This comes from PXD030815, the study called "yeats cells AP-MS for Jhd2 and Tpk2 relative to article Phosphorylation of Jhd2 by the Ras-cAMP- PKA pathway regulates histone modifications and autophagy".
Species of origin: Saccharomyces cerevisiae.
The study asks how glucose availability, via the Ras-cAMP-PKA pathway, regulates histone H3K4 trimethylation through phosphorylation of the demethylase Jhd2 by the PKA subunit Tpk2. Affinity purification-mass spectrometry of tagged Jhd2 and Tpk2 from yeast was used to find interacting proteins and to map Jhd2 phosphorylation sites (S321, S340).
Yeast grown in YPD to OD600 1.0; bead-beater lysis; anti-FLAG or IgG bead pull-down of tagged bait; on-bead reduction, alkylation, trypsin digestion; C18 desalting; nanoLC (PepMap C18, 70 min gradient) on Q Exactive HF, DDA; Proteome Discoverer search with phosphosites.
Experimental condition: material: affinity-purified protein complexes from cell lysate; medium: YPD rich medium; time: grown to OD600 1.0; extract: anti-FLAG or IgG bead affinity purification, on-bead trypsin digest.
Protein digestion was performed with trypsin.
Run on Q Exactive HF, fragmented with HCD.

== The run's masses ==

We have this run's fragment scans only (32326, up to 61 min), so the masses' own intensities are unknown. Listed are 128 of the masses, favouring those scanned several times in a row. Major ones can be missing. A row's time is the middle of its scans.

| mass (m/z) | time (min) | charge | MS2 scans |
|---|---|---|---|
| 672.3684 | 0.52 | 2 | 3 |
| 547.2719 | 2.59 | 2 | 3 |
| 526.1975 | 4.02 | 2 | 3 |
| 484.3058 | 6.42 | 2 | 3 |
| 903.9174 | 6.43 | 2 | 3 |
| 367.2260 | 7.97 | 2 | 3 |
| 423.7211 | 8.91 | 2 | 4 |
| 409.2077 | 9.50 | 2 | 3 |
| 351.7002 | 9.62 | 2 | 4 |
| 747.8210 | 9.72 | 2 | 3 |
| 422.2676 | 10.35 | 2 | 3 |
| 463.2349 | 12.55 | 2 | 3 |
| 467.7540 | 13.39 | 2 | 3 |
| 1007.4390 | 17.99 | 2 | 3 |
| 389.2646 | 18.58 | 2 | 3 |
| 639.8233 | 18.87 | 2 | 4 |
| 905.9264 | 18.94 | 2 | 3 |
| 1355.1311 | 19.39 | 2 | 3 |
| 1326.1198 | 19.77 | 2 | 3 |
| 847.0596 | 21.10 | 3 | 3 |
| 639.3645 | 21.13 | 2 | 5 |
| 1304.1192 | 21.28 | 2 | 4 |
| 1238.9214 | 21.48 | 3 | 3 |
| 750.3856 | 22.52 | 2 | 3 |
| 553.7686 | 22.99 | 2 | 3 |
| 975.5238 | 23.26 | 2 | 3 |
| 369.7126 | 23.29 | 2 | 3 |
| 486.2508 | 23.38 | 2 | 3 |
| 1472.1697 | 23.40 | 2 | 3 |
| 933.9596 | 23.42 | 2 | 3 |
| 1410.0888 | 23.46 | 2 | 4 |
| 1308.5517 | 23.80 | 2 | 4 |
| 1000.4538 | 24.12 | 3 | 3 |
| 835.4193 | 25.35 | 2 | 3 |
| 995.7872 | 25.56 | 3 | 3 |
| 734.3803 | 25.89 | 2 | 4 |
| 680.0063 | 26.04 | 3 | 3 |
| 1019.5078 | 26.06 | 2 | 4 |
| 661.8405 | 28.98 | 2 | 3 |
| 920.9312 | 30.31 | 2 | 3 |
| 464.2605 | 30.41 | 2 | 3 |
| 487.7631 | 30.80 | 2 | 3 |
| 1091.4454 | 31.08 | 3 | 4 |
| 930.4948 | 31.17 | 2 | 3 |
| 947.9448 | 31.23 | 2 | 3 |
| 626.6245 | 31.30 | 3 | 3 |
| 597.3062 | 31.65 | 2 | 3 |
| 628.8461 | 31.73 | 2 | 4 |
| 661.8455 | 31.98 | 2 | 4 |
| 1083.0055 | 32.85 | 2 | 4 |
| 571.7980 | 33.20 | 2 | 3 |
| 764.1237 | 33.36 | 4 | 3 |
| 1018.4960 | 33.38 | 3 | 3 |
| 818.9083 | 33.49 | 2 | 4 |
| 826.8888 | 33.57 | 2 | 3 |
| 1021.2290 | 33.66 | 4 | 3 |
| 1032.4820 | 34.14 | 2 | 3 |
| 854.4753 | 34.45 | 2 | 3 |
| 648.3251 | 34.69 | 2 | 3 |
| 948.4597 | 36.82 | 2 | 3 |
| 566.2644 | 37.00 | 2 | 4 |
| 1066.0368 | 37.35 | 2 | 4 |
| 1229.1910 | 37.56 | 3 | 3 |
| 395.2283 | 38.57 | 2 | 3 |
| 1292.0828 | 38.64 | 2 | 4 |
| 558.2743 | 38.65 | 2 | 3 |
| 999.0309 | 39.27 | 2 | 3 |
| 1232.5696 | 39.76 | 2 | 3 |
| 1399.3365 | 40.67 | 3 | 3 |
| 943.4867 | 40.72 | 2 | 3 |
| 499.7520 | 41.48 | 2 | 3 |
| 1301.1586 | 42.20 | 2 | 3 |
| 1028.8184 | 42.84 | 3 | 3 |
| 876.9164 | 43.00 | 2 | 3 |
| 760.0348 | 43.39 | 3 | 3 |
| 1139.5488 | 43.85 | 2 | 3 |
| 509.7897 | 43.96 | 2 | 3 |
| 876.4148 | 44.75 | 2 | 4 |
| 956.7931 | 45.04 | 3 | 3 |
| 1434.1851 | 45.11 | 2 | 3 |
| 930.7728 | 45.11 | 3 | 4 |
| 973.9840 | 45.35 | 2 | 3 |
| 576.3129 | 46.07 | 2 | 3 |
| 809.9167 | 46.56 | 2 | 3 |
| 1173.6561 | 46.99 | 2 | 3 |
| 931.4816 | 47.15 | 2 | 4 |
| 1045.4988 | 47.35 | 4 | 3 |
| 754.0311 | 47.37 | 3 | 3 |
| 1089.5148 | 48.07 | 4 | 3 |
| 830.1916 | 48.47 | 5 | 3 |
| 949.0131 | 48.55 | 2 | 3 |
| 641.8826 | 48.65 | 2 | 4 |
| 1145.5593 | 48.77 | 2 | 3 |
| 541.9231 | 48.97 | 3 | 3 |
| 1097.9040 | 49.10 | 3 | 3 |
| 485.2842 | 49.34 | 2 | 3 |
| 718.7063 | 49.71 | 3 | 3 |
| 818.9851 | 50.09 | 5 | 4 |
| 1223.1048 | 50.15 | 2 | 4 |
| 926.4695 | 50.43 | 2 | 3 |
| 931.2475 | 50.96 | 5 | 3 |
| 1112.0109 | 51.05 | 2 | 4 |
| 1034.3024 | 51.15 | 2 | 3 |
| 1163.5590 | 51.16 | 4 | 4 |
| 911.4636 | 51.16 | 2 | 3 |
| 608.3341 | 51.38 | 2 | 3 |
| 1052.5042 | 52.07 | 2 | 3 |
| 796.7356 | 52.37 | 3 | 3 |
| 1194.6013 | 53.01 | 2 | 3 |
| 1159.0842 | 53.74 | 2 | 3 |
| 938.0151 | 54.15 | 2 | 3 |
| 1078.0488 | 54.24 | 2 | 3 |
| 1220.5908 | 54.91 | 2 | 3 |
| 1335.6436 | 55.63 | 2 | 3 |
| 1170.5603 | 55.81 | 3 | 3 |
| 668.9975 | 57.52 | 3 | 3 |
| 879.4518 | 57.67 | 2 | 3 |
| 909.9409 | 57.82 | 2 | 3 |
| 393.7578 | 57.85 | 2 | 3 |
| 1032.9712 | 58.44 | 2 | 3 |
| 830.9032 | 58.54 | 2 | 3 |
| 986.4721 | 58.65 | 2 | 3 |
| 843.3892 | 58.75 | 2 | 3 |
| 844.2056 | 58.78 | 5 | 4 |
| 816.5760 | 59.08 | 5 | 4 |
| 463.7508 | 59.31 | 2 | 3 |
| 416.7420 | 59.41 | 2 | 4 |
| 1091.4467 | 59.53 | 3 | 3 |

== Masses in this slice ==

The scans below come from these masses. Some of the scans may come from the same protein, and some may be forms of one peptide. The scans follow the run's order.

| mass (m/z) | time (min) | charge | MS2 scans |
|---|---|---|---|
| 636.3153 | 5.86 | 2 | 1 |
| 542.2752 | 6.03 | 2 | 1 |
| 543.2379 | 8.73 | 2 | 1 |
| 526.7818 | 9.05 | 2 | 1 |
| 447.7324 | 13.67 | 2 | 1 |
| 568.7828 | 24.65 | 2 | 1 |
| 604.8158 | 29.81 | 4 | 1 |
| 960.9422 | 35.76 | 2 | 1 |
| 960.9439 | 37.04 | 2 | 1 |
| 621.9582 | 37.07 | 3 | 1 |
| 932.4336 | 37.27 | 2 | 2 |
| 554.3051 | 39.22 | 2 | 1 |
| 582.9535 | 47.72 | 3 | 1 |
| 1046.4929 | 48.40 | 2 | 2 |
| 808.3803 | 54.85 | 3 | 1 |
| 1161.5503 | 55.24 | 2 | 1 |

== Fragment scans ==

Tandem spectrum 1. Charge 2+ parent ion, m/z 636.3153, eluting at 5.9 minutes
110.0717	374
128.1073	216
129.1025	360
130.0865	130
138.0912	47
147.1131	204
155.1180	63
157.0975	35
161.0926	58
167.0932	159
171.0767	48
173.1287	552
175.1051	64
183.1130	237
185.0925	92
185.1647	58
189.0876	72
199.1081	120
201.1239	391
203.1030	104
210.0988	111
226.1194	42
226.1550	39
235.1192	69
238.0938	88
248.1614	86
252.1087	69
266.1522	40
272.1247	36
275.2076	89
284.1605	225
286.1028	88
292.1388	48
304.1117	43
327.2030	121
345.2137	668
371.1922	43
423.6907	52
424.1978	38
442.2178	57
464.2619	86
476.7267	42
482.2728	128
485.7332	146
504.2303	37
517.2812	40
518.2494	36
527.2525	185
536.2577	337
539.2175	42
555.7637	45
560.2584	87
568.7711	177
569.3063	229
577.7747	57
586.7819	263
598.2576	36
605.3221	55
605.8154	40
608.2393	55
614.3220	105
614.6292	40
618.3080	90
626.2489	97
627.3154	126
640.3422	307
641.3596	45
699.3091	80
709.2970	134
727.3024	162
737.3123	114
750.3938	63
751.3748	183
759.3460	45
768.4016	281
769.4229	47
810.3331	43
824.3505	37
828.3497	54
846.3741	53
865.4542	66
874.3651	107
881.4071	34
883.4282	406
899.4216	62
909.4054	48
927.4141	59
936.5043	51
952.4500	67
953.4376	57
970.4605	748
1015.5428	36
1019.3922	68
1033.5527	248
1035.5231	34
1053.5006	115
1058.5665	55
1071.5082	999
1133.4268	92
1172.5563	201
Identified fragments: 1071.5082 is y10, 970.4605 is y9, 345.2137 is y3, 173.1287 is a2, 883.4282 is y8, 201.1239 is b2, 110.0717 is imm. H, 129.1025 is y1-H2O, 536.2577 is y10 2+, 640.3422 is y6, 768.4016 is y7, 586.7819 is y11 2+, 183.1130 is b2-H2O, 569.3063 is y5, 284.1605 is b3-H2O, 147.1131 is y1, 1172.5563 is y11, 527.2525 is y10-H2O 2+, 751.3748 is y7-NH3, 485.7332 is y9 2+, 130.0865 is y1-NH3, 482.2728 is y4, 627.3154 is precursor-H2O 2+, 327.2030 is y3-H2O, 199.1081 is int(PT), 1053.5006 is y10-H2O, 203.1030 is int(TT), 185.0925 is int(TT-H2O), 286.1028 is int(TSD-H2O), 464.2619 is y4-H2O, 248.1614 is y2, 189.0876 is int(TS), 235.1192 is int(HP), 952.4500 is y9-H2O, 750.3938 is y7-H2O, 899.4216 is a9, 927.4141 is b9, 161.0926 is int(TS-CO), 442.2178 is y8 2+, 577.7747 is y11-H2O 2+, 953.4376 is y9-NH3, 909.4054 is b9-H2O, 171.0767 is int(TS-H2O), 371.1922 is b4-H2O, 304.1117 is int(TSD), 476.7267 is y9-H2O 2+, 424.1978 is int(QASH), 504.2303 is b5
Leading candidate: VTTSDQASHPTK (prob. 0.99)
From: Methionine aminopeptidase 1 (MAP1, Q01662)

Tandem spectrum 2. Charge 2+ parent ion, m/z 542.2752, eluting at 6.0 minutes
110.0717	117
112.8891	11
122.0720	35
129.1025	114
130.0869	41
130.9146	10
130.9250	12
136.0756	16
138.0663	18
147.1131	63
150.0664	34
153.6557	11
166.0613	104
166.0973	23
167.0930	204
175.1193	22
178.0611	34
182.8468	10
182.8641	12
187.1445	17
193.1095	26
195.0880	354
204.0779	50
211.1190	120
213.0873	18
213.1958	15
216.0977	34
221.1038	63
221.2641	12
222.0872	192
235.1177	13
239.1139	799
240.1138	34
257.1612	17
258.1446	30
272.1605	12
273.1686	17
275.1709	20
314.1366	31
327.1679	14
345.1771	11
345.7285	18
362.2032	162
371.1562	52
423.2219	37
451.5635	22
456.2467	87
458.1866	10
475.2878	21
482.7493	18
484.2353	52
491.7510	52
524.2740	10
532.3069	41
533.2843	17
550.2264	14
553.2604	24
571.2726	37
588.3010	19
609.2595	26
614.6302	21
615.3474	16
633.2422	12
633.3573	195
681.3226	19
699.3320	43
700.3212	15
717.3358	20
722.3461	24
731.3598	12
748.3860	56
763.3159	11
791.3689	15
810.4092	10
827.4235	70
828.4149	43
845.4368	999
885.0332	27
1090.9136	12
Identified fragments: 845.4368 is y8, 239.1139 is b2, 633.3573 is y6, 362.2032 is y3, 211.1190 is a2, 110.0717 is imm. H, 129.1025 is y1-H2O, 827.4235 is y8-H2O, 147.1131 is y1, 221.1038 is b2-H2O, 748.3860 is y7, 371.1562 is int(PDTG), 491.7510 is y9 2+, 828.4149 is y8-NH3, 130.0869 is y1-NH3, 532.3069 is y5, 571.2726 is int(PDTGIS), 423.2219 is y8 2+, 216.0977 is int(SQ), 314.1366 is int(PDT), 258.1446 is y2-NH3, 609.2595 is b6, 722.3461 is b7, 475.2878 is y4, 275.1709 is y2, 482.7493 is y9-H2O 2+, 213.0873 is int(PD), 257.1612 is y2-H2O, 615.3474 is y6-H2O, 791.3689 is b8-H2O, 235.1177 is int(HP), 731.3598 is y7-NH3, 272.1605 is int(TGI), 345.1771 is y3-NH3
Leading candidate: THPDTGISQK (prob. 0.99)
From: Histone H2B.2 (HTB2, P02294) (or a close relative)

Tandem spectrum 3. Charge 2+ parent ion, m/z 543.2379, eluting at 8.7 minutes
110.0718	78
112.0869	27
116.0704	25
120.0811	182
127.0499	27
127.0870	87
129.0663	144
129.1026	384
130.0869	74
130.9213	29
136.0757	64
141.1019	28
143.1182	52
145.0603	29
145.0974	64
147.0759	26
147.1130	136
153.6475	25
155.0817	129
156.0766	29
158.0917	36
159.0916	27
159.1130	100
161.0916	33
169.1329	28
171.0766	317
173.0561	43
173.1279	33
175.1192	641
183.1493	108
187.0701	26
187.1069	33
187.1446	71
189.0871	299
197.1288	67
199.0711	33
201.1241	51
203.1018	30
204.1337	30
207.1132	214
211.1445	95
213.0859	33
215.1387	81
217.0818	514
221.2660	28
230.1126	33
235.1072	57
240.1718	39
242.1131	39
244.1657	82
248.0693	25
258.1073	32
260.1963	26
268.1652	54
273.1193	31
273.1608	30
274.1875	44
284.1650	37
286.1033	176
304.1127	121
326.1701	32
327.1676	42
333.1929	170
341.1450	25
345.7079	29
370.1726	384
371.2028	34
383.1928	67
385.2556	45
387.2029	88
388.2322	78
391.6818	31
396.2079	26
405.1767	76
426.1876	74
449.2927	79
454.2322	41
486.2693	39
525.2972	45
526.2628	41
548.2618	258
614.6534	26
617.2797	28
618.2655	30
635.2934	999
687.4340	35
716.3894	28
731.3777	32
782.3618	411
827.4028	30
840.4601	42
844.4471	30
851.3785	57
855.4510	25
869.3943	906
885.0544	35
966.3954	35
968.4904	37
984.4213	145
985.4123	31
Identified fragments: 635.2934 is y5, 869.3943 is y7, 175.1192 is y1, 217.0818 is b2, 782.3618 is y6, 189.0871 is a2, 548.2618 is y4, 207.1132 is int(SF-CO), 120.0811 is imm. F, 286.1033 is b3-H2O, 984.4213 is y8, 304.1127 is b3, 388.2322 is y3, 851.3785 is y7-H2O, 235.1072 is int(SF), 274.1875 is y2, 158.0917 is y1-NH3, 371.2028 is y3-NH3, 199.0711 is b2-H2O, 391.6818 is y6 2+, 618.2655 is y5-NH3, 617.2797 is y5-H2O, 112.0869 is imm. R-NH3, 248.0693 is int(SC(cam))
Leading candidate: TDSFSC(cam)NVR (prob. 0.99)

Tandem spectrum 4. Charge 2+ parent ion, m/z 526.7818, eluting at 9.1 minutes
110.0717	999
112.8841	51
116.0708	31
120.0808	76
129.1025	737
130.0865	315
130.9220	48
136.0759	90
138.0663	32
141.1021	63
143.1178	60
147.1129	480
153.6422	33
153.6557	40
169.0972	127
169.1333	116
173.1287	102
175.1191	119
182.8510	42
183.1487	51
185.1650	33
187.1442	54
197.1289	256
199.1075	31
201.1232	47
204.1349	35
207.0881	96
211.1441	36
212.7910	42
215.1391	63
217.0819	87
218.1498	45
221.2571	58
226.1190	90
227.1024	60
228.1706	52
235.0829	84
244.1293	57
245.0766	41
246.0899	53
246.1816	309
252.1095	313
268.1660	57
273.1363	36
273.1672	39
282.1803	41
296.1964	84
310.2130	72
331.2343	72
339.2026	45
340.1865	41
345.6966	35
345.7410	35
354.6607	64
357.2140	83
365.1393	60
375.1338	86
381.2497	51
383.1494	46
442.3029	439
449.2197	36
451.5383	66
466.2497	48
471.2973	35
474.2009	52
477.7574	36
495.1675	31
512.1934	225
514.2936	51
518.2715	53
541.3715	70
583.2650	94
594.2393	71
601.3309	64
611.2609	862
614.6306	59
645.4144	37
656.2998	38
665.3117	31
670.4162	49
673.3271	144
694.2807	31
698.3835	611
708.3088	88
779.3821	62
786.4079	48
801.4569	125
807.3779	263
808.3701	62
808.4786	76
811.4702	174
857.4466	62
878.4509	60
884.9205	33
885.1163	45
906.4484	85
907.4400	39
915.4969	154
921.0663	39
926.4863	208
Identified fragments: 110.0717 is imm. H, 611.2609 is b5, 129.1025 is y1-H2O, 147.1129 is y1, 442.3029 is y4, 130.0865 is y1-NH3, 252.1095 is b2, 246.1816 is y2, 807.3779 is b7, 197.1289 is int(VP), 512.1934 is b4, 915.4969 is y8, 801.4569 is y7, 169.1333 is int(VP-CO), 583.2650 is a5, 708.3088 is b6, 375.1338 is int(NME), 906.4484 is b8, 235.0829 is b2-NH3, 296.1964 is int(VPV), 594.2393 is b5-NH3, 541.3715 is y5, 354.6607 is b6 2+, 779.3821 is a7, 878.4509 is a8, 365.1393 is b3-H2O, 246.0899 is int(NM), 518.2715 is precursor-NH3 2+, 474.2009 is int(NMEV), 228.1706 is y2-H2O, 670.4162 is y6, 383.1494 is b3, 495.1675 is b4-NH3
Leading candidate: HNMEVPVVK (prob. 0.99)
From: Eukaryotic translation initiation factor 5A-1 (HYP2, P23301)

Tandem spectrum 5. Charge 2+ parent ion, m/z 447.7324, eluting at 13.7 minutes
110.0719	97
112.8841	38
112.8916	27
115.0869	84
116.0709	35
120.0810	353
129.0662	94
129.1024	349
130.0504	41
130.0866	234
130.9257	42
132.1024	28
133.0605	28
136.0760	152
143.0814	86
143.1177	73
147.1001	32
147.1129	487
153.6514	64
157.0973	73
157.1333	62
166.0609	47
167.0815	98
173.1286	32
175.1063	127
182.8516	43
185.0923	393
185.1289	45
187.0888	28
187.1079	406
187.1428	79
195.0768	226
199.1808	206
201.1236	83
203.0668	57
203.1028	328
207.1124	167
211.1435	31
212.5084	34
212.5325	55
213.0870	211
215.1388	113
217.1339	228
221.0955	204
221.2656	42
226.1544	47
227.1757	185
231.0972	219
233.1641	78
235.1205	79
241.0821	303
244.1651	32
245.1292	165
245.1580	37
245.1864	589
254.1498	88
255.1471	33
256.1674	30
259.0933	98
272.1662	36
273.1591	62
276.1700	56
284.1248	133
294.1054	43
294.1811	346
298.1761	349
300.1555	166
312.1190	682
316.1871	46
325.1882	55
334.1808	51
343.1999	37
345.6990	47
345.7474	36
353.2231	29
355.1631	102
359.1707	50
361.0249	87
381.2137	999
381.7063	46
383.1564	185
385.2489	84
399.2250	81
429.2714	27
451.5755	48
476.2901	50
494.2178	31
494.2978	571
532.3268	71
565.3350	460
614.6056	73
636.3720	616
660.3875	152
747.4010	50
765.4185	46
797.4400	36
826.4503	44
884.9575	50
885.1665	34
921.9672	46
Identified fragments: 381.2137 is y3, 312.1190 is b3-H2O, 636.3720 is y6, 494.2978 is y4, 147.1129 is y1, 565.3350 is y5, 120.0810 is imm. F, 129.1024 is y1-H2O, 294.1811 is y2, 241.0821 is b2-H2O, 130.0866 is y1-NH3, 231.0972 is a2, 383.1564 is b4-H2O, 259.0933 is b2, 143.0814 is int(AA), 115.0869 is int(AA-CO), 201.1236 is int(IS), 157.1333 is int(AI-CO), 276.1700 is y2-H2O, 747.4010 is y7-H2O, 476.2901 is y4-H2O, 765.4185 is y7, 185.1289 is int(AI), 343.1999 is int(AAIS), 173.1286 is int(IS-CO), 256.1674 is int(AAI)
Leading candidate: EEAAISFK (prob. 0.99)
From: Eukaryotic translation initiation factor 5A-1 (HYP2, P23301) (or a close relative)

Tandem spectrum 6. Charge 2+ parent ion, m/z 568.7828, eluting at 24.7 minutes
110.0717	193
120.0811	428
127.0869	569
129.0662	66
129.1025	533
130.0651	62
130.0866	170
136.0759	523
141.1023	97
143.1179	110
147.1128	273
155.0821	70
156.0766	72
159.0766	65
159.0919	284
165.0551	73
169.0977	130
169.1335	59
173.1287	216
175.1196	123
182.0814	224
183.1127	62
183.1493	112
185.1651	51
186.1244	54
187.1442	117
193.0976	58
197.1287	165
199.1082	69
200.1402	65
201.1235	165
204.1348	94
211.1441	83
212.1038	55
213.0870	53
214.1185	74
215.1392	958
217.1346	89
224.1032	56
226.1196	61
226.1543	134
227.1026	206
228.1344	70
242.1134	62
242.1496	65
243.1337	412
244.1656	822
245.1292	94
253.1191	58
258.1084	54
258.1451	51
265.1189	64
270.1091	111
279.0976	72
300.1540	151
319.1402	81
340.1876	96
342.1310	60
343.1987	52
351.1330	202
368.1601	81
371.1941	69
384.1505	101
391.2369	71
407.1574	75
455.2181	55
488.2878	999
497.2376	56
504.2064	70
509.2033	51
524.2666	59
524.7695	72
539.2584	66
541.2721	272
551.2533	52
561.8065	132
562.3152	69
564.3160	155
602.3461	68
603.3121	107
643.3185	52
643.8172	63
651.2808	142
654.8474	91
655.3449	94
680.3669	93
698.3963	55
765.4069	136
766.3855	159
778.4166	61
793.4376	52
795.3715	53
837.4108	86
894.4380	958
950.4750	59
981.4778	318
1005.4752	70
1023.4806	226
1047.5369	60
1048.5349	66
Identified fragments: 488.2878 is y4, 894.4380 is y8, 215.1392 is a2, 244.1656 is y2, 129.1025 is y1-H2O, 136.0759 is imm. Y, 120.0811 is imm. F, 243.1337 is b2, 147.1128 is y1, 1023.4806 is y9, 130.0866 is y1-NH3, 766.3855 is y6, 300.1540 is b3, 226.1543 is y2-H2O, 603.3121 is y5, 245.1292 is int(PF), 217.1346 is int(PF-CO), 837.4108 is y7, 407.1574 is int(GAYD), 279.0976 is int(YD), 391.2369 is y3, 1005.4752 is y9-H2O, 371.1941 is b4, 129.0662 is int(GA), 258.1084 is int(EGA), 213.0870 is int(DP), 343.1987 is a4
Leading candidate: LEGAYDPFPK (prob. 0.99)
From: Methionine aminopeptidase 1 (MAP1, Q01662)

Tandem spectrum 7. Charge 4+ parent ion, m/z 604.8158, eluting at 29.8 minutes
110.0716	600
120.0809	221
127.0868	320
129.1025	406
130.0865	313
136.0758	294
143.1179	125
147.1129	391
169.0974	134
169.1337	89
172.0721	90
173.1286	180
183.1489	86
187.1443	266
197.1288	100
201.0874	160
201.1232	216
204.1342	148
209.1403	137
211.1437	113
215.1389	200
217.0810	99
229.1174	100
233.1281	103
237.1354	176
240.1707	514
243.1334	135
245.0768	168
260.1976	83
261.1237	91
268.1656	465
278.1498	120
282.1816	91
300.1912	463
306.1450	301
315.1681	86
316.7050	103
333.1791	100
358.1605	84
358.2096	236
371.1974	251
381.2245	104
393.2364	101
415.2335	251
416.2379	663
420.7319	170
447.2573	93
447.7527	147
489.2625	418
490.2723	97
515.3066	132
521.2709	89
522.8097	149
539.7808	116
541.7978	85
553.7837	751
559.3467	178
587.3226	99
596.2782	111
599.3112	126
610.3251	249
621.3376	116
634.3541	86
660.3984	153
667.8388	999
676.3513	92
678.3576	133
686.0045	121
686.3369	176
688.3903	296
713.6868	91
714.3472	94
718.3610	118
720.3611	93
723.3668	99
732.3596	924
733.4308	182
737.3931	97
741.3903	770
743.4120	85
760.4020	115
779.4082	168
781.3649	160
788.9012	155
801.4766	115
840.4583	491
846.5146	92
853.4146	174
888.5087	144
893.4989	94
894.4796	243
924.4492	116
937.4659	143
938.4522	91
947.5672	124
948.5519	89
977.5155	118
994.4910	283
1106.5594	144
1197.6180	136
Identified fragments: 667.8388 is b12 2+, 732.3596 is b13 2+, 741.3903 is y6, 553.7837 is b10 2+, 110.0716 is imm. H, 840.4583 is y7, 268.1656 is int(PGI), 489.2625 is b9 2+, 129.1025 is y1-H2O, 147.1129 is y1, 130.0865 is y1-NH3, 187.1443 is int(IT-CO), 371.1974 is y6 2+, 610.3251 is b11 2+, 201.1232 is int(LD-CO), 215.1389 is int(IT), 237.1354 is b2, 686.3369 is b18 3+ iso1, 420.7319 is y7 2+, 245.0768 is int(DE), 788.9012 is b14 2+, 660.3984 is b6, 1106.5594 is b10, 209.1403 is a2, 1197.6180 is y10, 243.1334 is int(EL), 599.3112 is y10 2+, 686.0045 is b18 3+, 977.5155 is b9, 760.4020 is y20 3+, 381.2245 is b7 2+, 393.2364 is b3, 229.1174 is int(LD), 197.1288 is int(IT-H2O), 217.0810 is int(TD), 541.7978 is y9 2+, 358.1605 is int(DEL), 260.1976 is y2
Leading candidate: HVRPGITTDELDEIVHNETIK (prob. 0.99)
From: Methionine aminopeptidase 1 (MAP1, Q01662)

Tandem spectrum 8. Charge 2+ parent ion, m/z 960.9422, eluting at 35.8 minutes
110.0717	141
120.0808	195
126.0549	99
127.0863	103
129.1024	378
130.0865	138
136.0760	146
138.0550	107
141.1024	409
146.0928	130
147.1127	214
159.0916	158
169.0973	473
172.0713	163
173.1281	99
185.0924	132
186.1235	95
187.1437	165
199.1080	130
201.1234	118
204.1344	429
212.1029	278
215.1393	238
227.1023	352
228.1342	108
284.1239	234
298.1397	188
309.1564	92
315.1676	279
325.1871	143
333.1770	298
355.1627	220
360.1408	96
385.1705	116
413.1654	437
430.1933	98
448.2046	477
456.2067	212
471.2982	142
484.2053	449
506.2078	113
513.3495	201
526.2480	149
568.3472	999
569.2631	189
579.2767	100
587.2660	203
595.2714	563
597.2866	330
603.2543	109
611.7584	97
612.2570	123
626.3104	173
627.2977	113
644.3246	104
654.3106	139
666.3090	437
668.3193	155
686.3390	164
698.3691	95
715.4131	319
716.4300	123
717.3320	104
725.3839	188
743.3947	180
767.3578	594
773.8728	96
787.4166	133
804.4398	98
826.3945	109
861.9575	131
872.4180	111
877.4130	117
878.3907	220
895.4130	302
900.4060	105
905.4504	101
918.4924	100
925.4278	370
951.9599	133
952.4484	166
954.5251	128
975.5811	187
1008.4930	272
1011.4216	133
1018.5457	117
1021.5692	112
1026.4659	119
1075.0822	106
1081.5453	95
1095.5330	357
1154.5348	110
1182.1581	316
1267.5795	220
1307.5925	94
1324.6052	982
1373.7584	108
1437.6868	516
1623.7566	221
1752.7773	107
Identified fragments: 1324.6052 is y12, 767.3578 is y7, 595.2714 is y5, 1437.6868 is y13, 448.2046 is y4, 169.0973 is b2, 484.2053 is b5, 413.1654 is int(PEGE), 666.3090 is y6, 204.1344 is y2, 141.1024 is a2, 129.1024 is y1-H2O, 925.4278 is y17 2+, 1095.5330 is y10, 227.1023 is int(PE), 597.2866 is b6, 895.4130 is y8, 333.1770 is y3, 315.1676 is y3-H2O, 1008.4930 is y9, 284.1239 is int(PEG), 1623.7566 is y15, 355.1627 is b4, 878.3907 is y8-NH3, 1267.5795 is y11, 147.1127 is y1, 456.2067 is a5, 120.0808 is imm. F, 298.1397 is b3, 626.3104 is a7, 526.2480 is int(PEGEL), 654.3106 is b7, 130.0865 is y1-NH3, 199.1080 is int(PE-CO), 1026.4659 is b10, 201.1234 is int(SL), 877.4130 is y8-H2O, 1154.5348 is b11, 579.2767 is b6-H2O, 173.1281 is int(SL-CO), 430.1933 is y4-H2O, 186.1235 is y2-H2O
Leading candidate: APEGELGD(cam)SLQTAFDEGK (prob. 0.90)
From: Eukaryotic translation initiation factor 5A-1 (HYP2, P23301)

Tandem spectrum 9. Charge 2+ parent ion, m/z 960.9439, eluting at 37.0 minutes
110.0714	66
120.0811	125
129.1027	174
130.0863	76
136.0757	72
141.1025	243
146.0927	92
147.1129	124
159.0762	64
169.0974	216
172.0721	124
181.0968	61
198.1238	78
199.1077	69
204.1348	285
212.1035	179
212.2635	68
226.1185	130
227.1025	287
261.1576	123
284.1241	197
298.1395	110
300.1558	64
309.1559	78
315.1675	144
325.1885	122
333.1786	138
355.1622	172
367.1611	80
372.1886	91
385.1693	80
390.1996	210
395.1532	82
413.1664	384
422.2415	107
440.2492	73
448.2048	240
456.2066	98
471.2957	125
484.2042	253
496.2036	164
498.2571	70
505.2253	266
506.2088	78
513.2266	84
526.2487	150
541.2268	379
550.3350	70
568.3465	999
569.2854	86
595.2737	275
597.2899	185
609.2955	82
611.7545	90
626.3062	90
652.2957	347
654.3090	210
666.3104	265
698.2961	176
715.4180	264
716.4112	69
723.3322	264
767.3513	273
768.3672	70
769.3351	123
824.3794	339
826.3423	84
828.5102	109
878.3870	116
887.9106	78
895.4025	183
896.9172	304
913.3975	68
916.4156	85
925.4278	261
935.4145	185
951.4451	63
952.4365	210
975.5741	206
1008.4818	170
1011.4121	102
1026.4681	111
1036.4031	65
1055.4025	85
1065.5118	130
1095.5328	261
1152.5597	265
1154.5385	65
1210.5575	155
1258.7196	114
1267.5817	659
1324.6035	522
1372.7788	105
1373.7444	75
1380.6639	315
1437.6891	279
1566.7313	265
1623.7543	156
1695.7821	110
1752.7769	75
Identified fragments: none
Leading candidate: no confident match

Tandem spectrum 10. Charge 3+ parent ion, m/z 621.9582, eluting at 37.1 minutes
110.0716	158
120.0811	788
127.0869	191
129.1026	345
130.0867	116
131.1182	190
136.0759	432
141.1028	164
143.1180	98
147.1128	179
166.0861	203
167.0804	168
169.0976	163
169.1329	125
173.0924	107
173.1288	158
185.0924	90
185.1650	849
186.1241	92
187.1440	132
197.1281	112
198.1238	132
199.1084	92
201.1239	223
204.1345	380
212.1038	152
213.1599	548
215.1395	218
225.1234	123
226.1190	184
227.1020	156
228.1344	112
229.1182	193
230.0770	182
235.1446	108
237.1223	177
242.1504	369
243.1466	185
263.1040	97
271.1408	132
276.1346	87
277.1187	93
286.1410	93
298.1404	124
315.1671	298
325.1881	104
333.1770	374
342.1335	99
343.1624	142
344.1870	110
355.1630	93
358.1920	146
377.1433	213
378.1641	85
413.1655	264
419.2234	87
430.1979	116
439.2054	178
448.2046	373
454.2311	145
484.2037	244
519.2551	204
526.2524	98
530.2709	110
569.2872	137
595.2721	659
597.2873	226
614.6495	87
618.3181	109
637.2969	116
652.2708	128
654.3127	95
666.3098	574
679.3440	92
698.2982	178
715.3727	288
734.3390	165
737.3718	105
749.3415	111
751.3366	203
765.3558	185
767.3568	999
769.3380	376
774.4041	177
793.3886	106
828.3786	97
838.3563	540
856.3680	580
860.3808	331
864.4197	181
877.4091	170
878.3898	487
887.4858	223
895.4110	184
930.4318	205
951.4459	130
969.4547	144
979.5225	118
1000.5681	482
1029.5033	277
Against scan 8, the neutral mass is about 57.02 Da lighter. Recurring here: scan 8's y1, y2, y3, y4, y5, y6, y7 and y8. Moved by the same mass: scan 8's b10 to 969.4547.
Identified fragments: 767.3568 is y7, 120.0811 is imm. F, 595.2721 is y5, 856.3680 is b9, 666.3098 is y6, 838.3563 is b9-H2O, 878.3898 is y8-NH3, 204.1345 is y2, 769.3380 is b8, 333.1770 is y3, 448.2046 is y4, 242.1504 is int(LQ), 129.1026 is y1-H2O, 315.1671 is y3-H2O, 413.1655 is int(PEGE), 484.2037 is b5, 597.2873 is b6, 201.1239 is int(SL), 895.4110 is y8, 147.1128 is y1, 439.2054 is y8-H2O 2+, 877.4091 is y8-H2O, 141.1028 is a2, 169.0976 is b2, 173.1288 is int(SL-CO), 227.1020 is int(PE), 969.4547 is b10, 951.4459 is b10-H2O, 298.1404 is b3, 130.0867 is y1-NH3, 430.1979 is y4-H2O, 749.3415 is y7-H2O, 173.0924 is int(TA), 526.2524 is int(PEGEL), 263.1040 is int(FD), 828.3786 is a9, 654.3127 is b7, 286.1410 is int(LGD), 355.1630 is b4, 186.1241 is y2-H2O, 199.1084 is int(PE-CO)
Leading candidate: APEGELGDSLQTAFDEGK (prob. 0.98)
From: Eukaryotic translation initiation factor 5A-1 (HYP2, P23301)

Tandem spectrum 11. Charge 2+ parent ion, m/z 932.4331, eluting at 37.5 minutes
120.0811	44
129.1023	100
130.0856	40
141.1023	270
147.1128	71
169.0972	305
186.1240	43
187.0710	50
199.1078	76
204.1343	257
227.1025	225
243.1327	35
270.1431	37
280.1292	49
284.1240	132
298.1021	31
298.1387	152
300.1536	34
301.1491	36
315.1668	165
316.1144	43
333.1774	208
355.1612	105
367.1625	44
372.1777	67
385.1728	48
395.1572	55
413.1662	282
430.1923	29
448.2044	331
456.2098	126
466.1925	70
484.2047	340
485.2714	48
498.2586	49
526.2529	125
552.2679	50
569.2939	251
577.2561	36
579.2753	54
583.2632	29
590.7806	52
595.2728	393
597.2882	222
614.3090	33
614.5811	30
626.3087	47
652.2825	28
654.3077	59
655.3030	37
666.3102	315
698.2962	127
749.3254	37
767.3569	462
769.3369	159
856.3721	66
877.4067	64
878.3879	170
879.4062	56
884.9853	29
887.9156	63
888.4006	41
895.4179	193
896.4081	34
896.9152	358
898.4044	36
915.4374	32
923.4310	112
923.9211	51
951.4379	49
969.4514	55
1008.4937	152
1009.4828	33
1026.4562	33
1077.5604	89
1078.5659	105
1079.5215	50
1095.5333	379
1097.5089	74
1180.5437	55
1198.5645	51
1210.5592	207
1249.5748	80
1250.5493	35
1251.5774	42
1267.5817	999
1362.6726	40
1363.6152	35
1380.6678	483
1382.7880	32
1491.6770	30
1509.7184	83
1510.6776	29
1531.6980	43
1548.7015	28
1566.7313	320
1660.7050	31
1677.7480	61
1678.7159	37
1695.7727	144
Same neutral mass as scan 10, at another charge and at about the same time. Recurring here: that scan's y1, y2, y3, y4, y5, y6, y7 and y8.
Identified fragments: 1267.5817 is y12, 1380.6678 is y13, 767.3569 is y7, 595.2728 is y5, 1095.5333 is y10, 896.9152 is y17 2+, 484.2047 is b5, 448.2044 is y4, 1566.7313 is y15, 666.3102 is y6, 169.0972 is b2, 413.1662 is int(PEGE), 141.1023 is a2, 204.1343 is y2, 569.2939 is a6, 227.1025 is int(PE), 597.2882 is b6, 333.1774 is y3, 1210.5592 is y11, 895.4179 is y8, 878.3879 is y8-NH3, 315.1668 is y3-H2O, 769.3369 is b8, 298.1387 is b3, 1008.4937 is y9, 1695.7727 is y16, 284.1240 is int(PEG), 456.2098 is a5, 526.2529 is int(PEGEL), 923.4310 is precursor-H2O 2+, 355.1612 is b4, 129.1023 is y1-H2O, 1509.7184 is y14, 1249.5748 is y12-H2O, 199.1078 is int(PE-CO), 1097.5089 is b11, 147.1128 is y1, 466.1925 is b5-H2O, 856.3721 is b9, 877.4067 is y8-H2O, 887.9156 is y17-H2O 2+, 1677.7480 is y16-H2O, 654.3077 is b7, 969.4514 is b10, 1180.5437 is b12-H2O, 579.2753 is b6-H2O, 1198.5645 is b12, 923.9211 is precursor-NH3 2+, 187.0710 is int(EG), 280.1292 is b3-H2O, 951.4379 is b10-H2O, 120.0811 is imm. F, 316.1144 is int(EGE), 186.1240 is y2-H2O, 1531.6980 is b15, 1251.5774 is b13-H2O, 888.4006 is y17-NH3 2+, 130.0856 is y1-NH3, 270.1431 is a3, 577.2561 is y5-H2O, 301.1491 is int(QTA), 1250.5493 is y12-NH3, 243.1327 is int(EL), 300.1536 is int(GEL), 298.1021 is int(EGE-H2O), 430.1923 is y4-H2O
Leading candidate: APEGELGDSLQTAFDEGK (prob. 0.99)
From: Eukaryotic translation initiation factor 5A-1 (HYP2, P23301)

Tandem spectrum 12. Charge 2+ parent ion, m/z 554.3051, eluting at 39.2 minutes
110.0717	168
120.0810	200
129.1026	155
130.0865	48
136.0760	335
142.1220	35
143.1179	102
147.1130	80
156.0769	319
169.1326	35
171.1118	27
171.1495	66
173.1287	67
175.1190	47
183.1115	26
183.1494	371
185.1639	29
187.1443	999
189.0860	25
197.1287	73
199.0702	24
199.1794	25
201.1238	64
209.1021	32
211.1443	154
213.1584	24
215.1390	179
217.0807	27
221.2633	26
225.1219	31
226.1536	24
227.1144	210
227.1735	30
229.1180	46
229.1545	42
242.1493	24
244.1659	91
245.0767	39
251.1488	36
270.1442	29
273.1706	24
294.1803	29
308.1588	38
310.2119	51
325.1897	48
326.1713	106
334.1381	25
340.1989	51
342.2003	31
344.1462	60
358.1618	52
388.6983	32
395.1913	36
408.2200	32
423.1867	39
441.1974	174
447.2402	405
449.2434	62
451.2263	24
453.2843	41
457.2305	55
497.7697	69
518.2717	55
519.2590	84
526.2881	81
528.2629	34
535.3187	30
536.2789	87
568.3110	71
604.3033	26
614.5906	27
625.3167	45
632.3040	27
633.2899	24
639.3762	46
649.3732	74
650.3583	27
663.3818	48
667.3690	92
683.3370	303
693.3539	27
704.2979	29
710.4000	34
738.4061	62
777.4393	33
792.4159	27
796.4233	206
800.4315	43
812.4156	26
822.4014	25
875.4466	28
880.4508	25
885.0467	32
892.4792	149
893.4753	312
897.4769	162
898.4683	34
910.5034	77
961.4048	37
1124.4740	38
Identified fragments: 187.1443 is a2, 447.2402 is y8 2+, 183.1494 is int(LP-CO), 156.0769 is y1, 893.4753 is y8, 683.3370 is y6, 227.1144 is y2, 796.4233 is y7, 215.1390 is b2, 441.1974 is int(PLDD), 110.0717 is imm. H, 211.1443 is int(LP), 326.1713 is int(PLD), 667.3690 is int(PLDDLI), 197.1287 is b2-H2O, 568.3110 is y5, 201.1238 is int(LD-CO), 344.1462 is int(LDD), 457.2305 is int(LDDL), 340.1989 is y3, 229.1180 is int(LD), 453.2843 is y4, 209.1021 is y2-H2O, 342.2003 is int(DLI), 294.1803 is b3-H2O
Leading candidate: TLPLDDLIAH (prob. 0.99)
From: Homoserine dehydrogenase (HOM6, P31116)

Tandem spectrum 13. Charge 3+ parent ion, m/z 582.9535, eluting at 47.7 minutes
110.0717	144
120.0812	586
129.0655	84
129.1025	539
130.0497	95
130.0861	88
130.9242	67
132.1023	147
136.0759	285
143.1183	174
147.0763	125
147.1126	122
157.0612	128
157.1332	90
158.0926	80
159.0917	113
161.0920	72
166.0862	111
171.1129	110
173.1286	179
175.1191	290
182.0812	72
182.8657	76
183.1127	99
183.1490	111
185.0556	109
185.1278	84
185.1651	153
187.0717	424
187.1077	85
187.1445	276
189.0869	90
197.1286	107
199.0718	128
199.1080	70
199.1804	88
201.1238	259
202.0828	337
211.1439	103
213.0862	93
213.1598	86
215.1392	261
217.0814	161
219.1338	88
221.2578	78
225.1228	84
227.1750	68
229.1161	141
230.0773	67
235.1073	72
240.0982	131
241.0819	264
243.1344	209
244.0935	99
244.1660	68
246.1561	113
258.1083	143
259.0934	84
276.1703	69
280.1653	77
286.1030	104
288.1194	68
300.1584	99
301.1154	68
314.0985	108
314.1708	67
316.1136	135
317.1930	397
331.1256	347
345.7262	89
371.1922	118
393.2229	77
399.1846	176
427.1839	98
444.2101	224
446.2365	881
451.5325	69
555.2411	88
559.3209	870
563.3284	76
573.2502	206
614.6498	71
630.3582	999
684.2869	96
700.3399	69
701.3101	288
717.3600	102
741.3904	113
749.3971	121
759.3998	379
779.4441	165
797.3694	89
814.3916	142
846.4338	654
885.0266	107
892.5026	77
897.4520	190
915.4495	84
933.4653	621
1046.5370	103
Identified fragments: none
Leading candidate: no confident match

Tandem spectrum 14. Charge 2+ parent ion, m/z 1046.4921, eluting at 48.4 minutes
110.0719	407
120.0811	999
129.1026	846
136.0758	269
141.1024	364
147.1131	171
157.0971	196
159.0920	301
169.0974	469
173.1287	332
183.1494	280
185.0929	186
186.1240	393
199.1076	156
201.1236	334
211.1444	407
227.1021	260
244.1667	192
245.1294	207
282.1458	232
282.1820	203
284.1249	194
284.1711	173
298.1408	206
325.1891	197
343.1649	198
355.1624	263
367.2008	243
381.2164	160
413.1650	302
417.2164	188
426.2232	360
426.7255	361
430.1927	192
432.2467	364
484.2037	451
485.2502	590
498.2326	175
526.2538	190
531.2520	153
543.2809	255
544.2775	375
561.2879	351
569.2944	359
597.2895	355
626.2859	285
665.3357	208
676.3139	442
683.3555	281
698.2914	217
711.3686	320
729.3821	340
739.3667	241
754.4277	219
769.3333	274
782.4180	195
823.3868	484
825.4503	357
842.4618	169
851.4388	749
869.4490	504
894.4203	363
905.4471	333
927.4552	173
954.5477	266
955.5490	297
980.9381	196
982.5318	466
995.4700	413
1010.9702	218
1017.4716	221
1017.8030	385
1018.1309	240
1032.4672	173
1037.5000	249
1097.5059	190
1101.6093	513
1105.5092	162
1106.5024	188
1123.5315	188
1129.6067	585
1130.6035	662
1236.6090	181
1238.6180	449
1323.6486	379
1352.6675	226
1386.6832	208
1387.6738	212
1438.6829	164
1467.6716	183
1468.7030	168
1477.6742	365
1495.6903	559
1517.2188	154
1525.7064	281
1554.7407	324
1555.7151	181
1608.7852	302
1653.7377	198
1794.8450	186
Against scan 8, this peptide measures about 171.10 Da heavier. Recurring here: scan 8's b2, b3, b4, b5 and b6. Moved by the same mass, divided by the ion's charge: scan 8's y11 to 1438.6829 (y13 here), y12 to 1495.6903 (y14 here), y13 to 1608.7852 (y15 here), y15 to 1794.8450 (y17 here), y17 2+ to 1010.9702 (y19 2+ here).
Identified fragments: 120.0811 is imm. F, 1495.6903 is y14, 823.3868 is y7, 169.0974 is b2, 484.2037 is b5, 676.3139 is y6, 995.4700 is y9, 1323.6486 is y12, 1477.6742 is y14-H2O, 141.1024 is a2, 432.2467 is y4, 894.4203 is y8, 569.2944 is a6, 597.2895 is b6, 561.2879 is y5, 1608.7852 is y15, 413.1650 is int(PEGE), 769.3333 is b8, 355.1624 is b4, 543.2809 is y5-H2O, 1037.5000 is precursor-H2O 2+, 1010.9702 is y19 2+, 298.1408 is b3, 980.9381 is b19 2+, 284.1249 is int(PEG), 430.1927 is int(DEGK), 526.2538 is int(PEGEL), 1097.5059 is b11, 1106.5024 is y10-NH3, 1123.5315 is y10, 1794.8450 is y17, 1236.6090 is y11, 1438.6829 is y13, 1105.5092 is y10-H2O
Leading candidate: APEGELGDSLQTAFDEGKDL (prob. 0.99)
From: Eukaryotic translation initiation factor 5A-1 (HYP2, P23301)

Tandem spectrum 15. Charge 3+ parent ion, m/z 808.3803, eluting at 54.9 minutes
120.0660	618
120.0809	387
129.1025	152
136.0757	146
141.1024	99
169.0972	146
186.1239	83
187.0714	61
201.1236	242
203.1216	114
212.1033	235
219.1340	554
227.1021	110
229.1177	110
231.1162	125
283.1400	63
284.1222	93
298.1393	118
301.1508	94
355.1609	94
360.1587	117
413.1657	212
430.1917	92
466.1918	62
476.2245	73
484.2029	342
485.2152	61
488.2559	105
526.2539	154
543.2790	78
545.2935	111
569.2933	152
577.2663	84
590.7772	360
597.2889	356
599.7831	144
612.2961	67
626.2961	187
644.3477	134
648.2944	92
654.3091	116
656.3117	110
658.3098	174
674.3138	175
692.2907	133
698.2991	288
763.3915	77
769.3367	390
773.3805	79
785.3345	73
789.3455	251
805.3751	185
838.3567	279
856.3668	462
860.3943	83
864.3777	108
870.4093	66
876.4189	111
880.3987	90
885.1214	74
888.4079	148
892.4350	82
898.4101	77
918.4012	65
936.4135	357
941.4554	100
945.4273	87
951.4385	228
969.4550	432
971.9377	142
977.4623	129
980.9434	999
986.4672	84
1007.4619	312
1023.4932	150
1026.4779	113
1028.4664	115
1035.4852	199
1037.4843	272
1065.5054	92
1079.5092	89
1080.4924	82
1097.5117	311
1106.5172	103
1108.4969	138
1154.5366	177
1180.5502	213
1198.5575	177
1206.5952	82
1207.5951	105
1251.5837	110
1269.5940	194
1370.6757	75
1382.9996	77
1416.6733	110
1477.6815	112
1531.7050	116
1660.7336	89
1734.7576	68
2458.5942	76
Compared with scan 14, this peptide measures about 331.15 Da heavier. The peaks in common include scan 14's b2, b3, b4, b5, b6, b8, b11 and b19 2+. Moved by the same mass: scan 14's y6 to 1007.4619 (y9 here), y7 to 1154.5366 (y10 here).
Identified fragments: 980.9434 is b19 2+, 120.0660 is y1, 219.1340 is y2, 856.3668 is b9, 969.4550 is b10, 769.3367 is b8, 120.0809 is imm. F, 597.2889 is b6, 484.2029 is b5, 1007.4619 is y9, 1097.5117 is b11, 838.3567 is b9-H2O, 1037.4843 is b20 2+, 201.1236 is y2-H2O, 951.4385 is b10-H2O, 1180.5502 is b12-H2O, 413.1657 is int(PEGE), 1269.5940 is b13, 1198.5575 is b12, 1154.5366 is y10, 526.2539 is int(PEGEL), 569.2933 is a6, 169.0972 is b2, 971.9377 is b19-H2O 2+, 231.1162 is int(MV), 298.1393 is b3, 360.1587 is int(DLM), 654.3091 is b7, 203.1216 is int(MV-CO), 1026.4779 is y19-NH3 2+, 876.4189 is y16-H2O 2+, 229.1177 is int(DL), 1251.5837 is b13-H2O, 227.1021 is int(PE), 1416.6733 is b14, 488.2559 is int(KDLM), 941.4554 is a10, 141.1024 is a2, 301.1508 is int(QTA), 355.1609 is b4, 284.1222 is int(PEG), 430.1917 is int(DEGK), 1079.5092 is b11-H2O, 1660.7336 is b16, 186.1239 is int(GK), 1080.4924 is b11-NH3, 283.1400 is int(QTA-H2O), 466.1918 is b5-H2O, 187.0714 is int(EG)
Leading candidate: APEGELGDSLQTAFDEGKDLMVT (prob. 0.95)
From: Eukaryotic translation initiation factor 5A-1 (HYP2, P23301)

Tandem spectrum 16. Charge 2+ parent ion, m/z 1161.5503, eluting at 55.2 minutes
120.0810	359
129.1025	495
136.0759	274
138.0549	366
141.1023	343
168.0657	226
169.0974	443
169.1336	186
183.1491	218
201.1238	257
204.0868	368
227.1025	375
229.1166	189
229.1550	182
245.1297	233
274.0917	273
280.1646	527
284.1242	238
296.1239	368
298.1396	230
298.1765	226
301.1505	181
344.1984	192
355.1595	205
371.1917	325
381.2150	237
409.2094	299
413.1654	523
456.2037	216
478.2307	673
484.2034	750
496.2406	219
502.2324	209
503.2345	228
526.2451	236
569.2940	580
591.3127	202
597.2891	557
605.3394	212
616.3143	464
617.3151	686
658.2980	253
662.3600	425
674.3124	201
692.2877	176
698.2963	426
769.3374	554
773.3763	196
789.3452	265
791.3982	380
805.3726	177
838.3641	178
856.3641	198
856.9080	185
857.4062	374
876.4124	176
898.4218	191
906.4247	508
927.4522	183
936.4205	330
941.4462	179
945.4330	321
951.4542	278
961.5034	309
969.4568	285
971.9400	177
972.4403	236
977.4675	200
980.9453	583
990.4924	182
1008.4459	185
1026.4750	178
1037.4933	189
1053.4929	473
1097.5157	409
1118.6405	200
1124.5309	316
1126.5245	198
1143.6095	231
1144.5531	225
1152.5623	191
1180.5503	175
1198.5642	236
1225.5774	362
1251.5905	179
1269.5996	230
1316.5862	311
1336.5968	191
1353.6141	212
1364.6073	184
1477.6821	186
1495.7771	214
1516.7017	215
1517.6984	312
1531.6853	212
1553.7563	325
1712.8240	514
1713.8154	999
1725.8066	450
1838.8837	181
Compared with scan 15, this peptide measures about 101.03 Da lighter. Shared peaks include scan 15's b8, b9, b10, b11, b12, b13, b19 2+ and b20 2+. Moved by the same mass: scan 15's y9 to 906.4247 (y8 here), y10 to 1053.4929 (y9 here).
Identified fragments: 484.2034 is b5, 980.9453 is b19 2+, 569.2940 is a6, 597.2891 is b6, 769.3374 is b8, 413.1654 is int(PEGE), 906.4247 is y8, 1053.4929 is y9, 1725.8066 is y16, 169.0974 is b2, 662.3600 is y6, 1097.5157 is b11, 791.3982 is y7, 1225.5774 is y11, 120.0810 is imm. F, 141.1023 is a2, 1553.7563 is y14, 1124.5309 is y10, 969.4568 is b10, 951.4542 is b10-H2O, 284.1242 is int(PEG), 972.4403 is b19-NH3 2+, 1198.5642 is b12, 298.1396 is b3, 1269.5996 is b13, 605.3394 is y5, 1531.6853 is b15, 355.1595 is b4, 856.3641 is b9, 344.1984 is y3-H2O, 1336.5968 is y12-NH3, 1037.4933 is b20 2+, 1838.8837 is y17, 301.1505 is int(QTA), 1251.5905 is b13-H2O, 838.3641 is b9-H2O, 971.9400 is b19-H2O 2+, 1180.5503 is b12-H2O
Leading candidate: APEGELGDSLQTAFDEGKDLMV (prob. 0.85)
From: Eukaryotic translation initiation factor 5A-1 (HYP2, P23301)

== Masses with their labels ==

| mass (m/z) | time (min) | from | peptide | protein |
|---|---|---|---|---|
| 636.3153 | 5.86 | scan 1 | VTTSDQASHPTK | MAP1 |
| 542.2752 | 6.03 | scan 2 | THPDTGISQK | HTB2 (or a close relative) |
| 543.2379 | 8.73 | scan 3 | TDSFSC(cam)NVR | - |
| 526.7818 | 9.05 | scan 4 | HNMEVPVVK | HYP2 |
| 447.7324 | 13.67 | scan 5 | EEAAISFK | HYP2 (or a close relative) |
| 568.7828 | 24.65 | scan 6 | LEGAYDPFPK | MAP1 |
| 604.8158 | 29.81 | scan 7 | HVRPGITTDELDEIVHNETIK | MAP1 |
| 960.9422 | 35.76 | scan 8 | APEGELGD(cam)SLQTAFDEGK | HYP2 |
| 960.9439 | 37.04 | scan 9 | unassigned | - |
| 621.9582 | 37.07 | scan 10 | APEGELGDSLQTAFDEGK | HYP2 |
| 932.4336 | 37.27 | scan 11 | APEGELGDSLQTAFDEGK | HYP2 |
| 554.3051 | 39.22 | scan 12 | TLPLDDLIAH | HOM6 |
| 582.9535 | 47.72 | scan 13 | unassigned | - |
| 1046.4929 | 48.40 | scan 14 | APEGELGDSLQTAFDEGKDL | HYP2 |
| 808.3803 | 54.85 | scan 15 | APEGELGDSLQTAFDEGKDLMVT | HYP2 |
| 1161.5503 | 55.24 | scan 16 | APEGELGDSLQTAFDEGKDLMV | HYP2 |

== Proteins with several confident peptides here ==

- Scans 1, 6 and 7: 3 peptides of Methionine aminopeptidase 1 (MAP1, Q01662). These scans cover residues 8-19, 72-81 and 155-175 of its 387 residues.
- Scans 4, 5, 8, 10, 11, 14, 15 and 16: 6 peptides of Eukaryotic translation initiation factor 5A-1 (HYP2, P23301). These scans cover residues 78-86, 115-137 and 144-151 of its 157 residues. 1 of the peptides could also come from a close relative.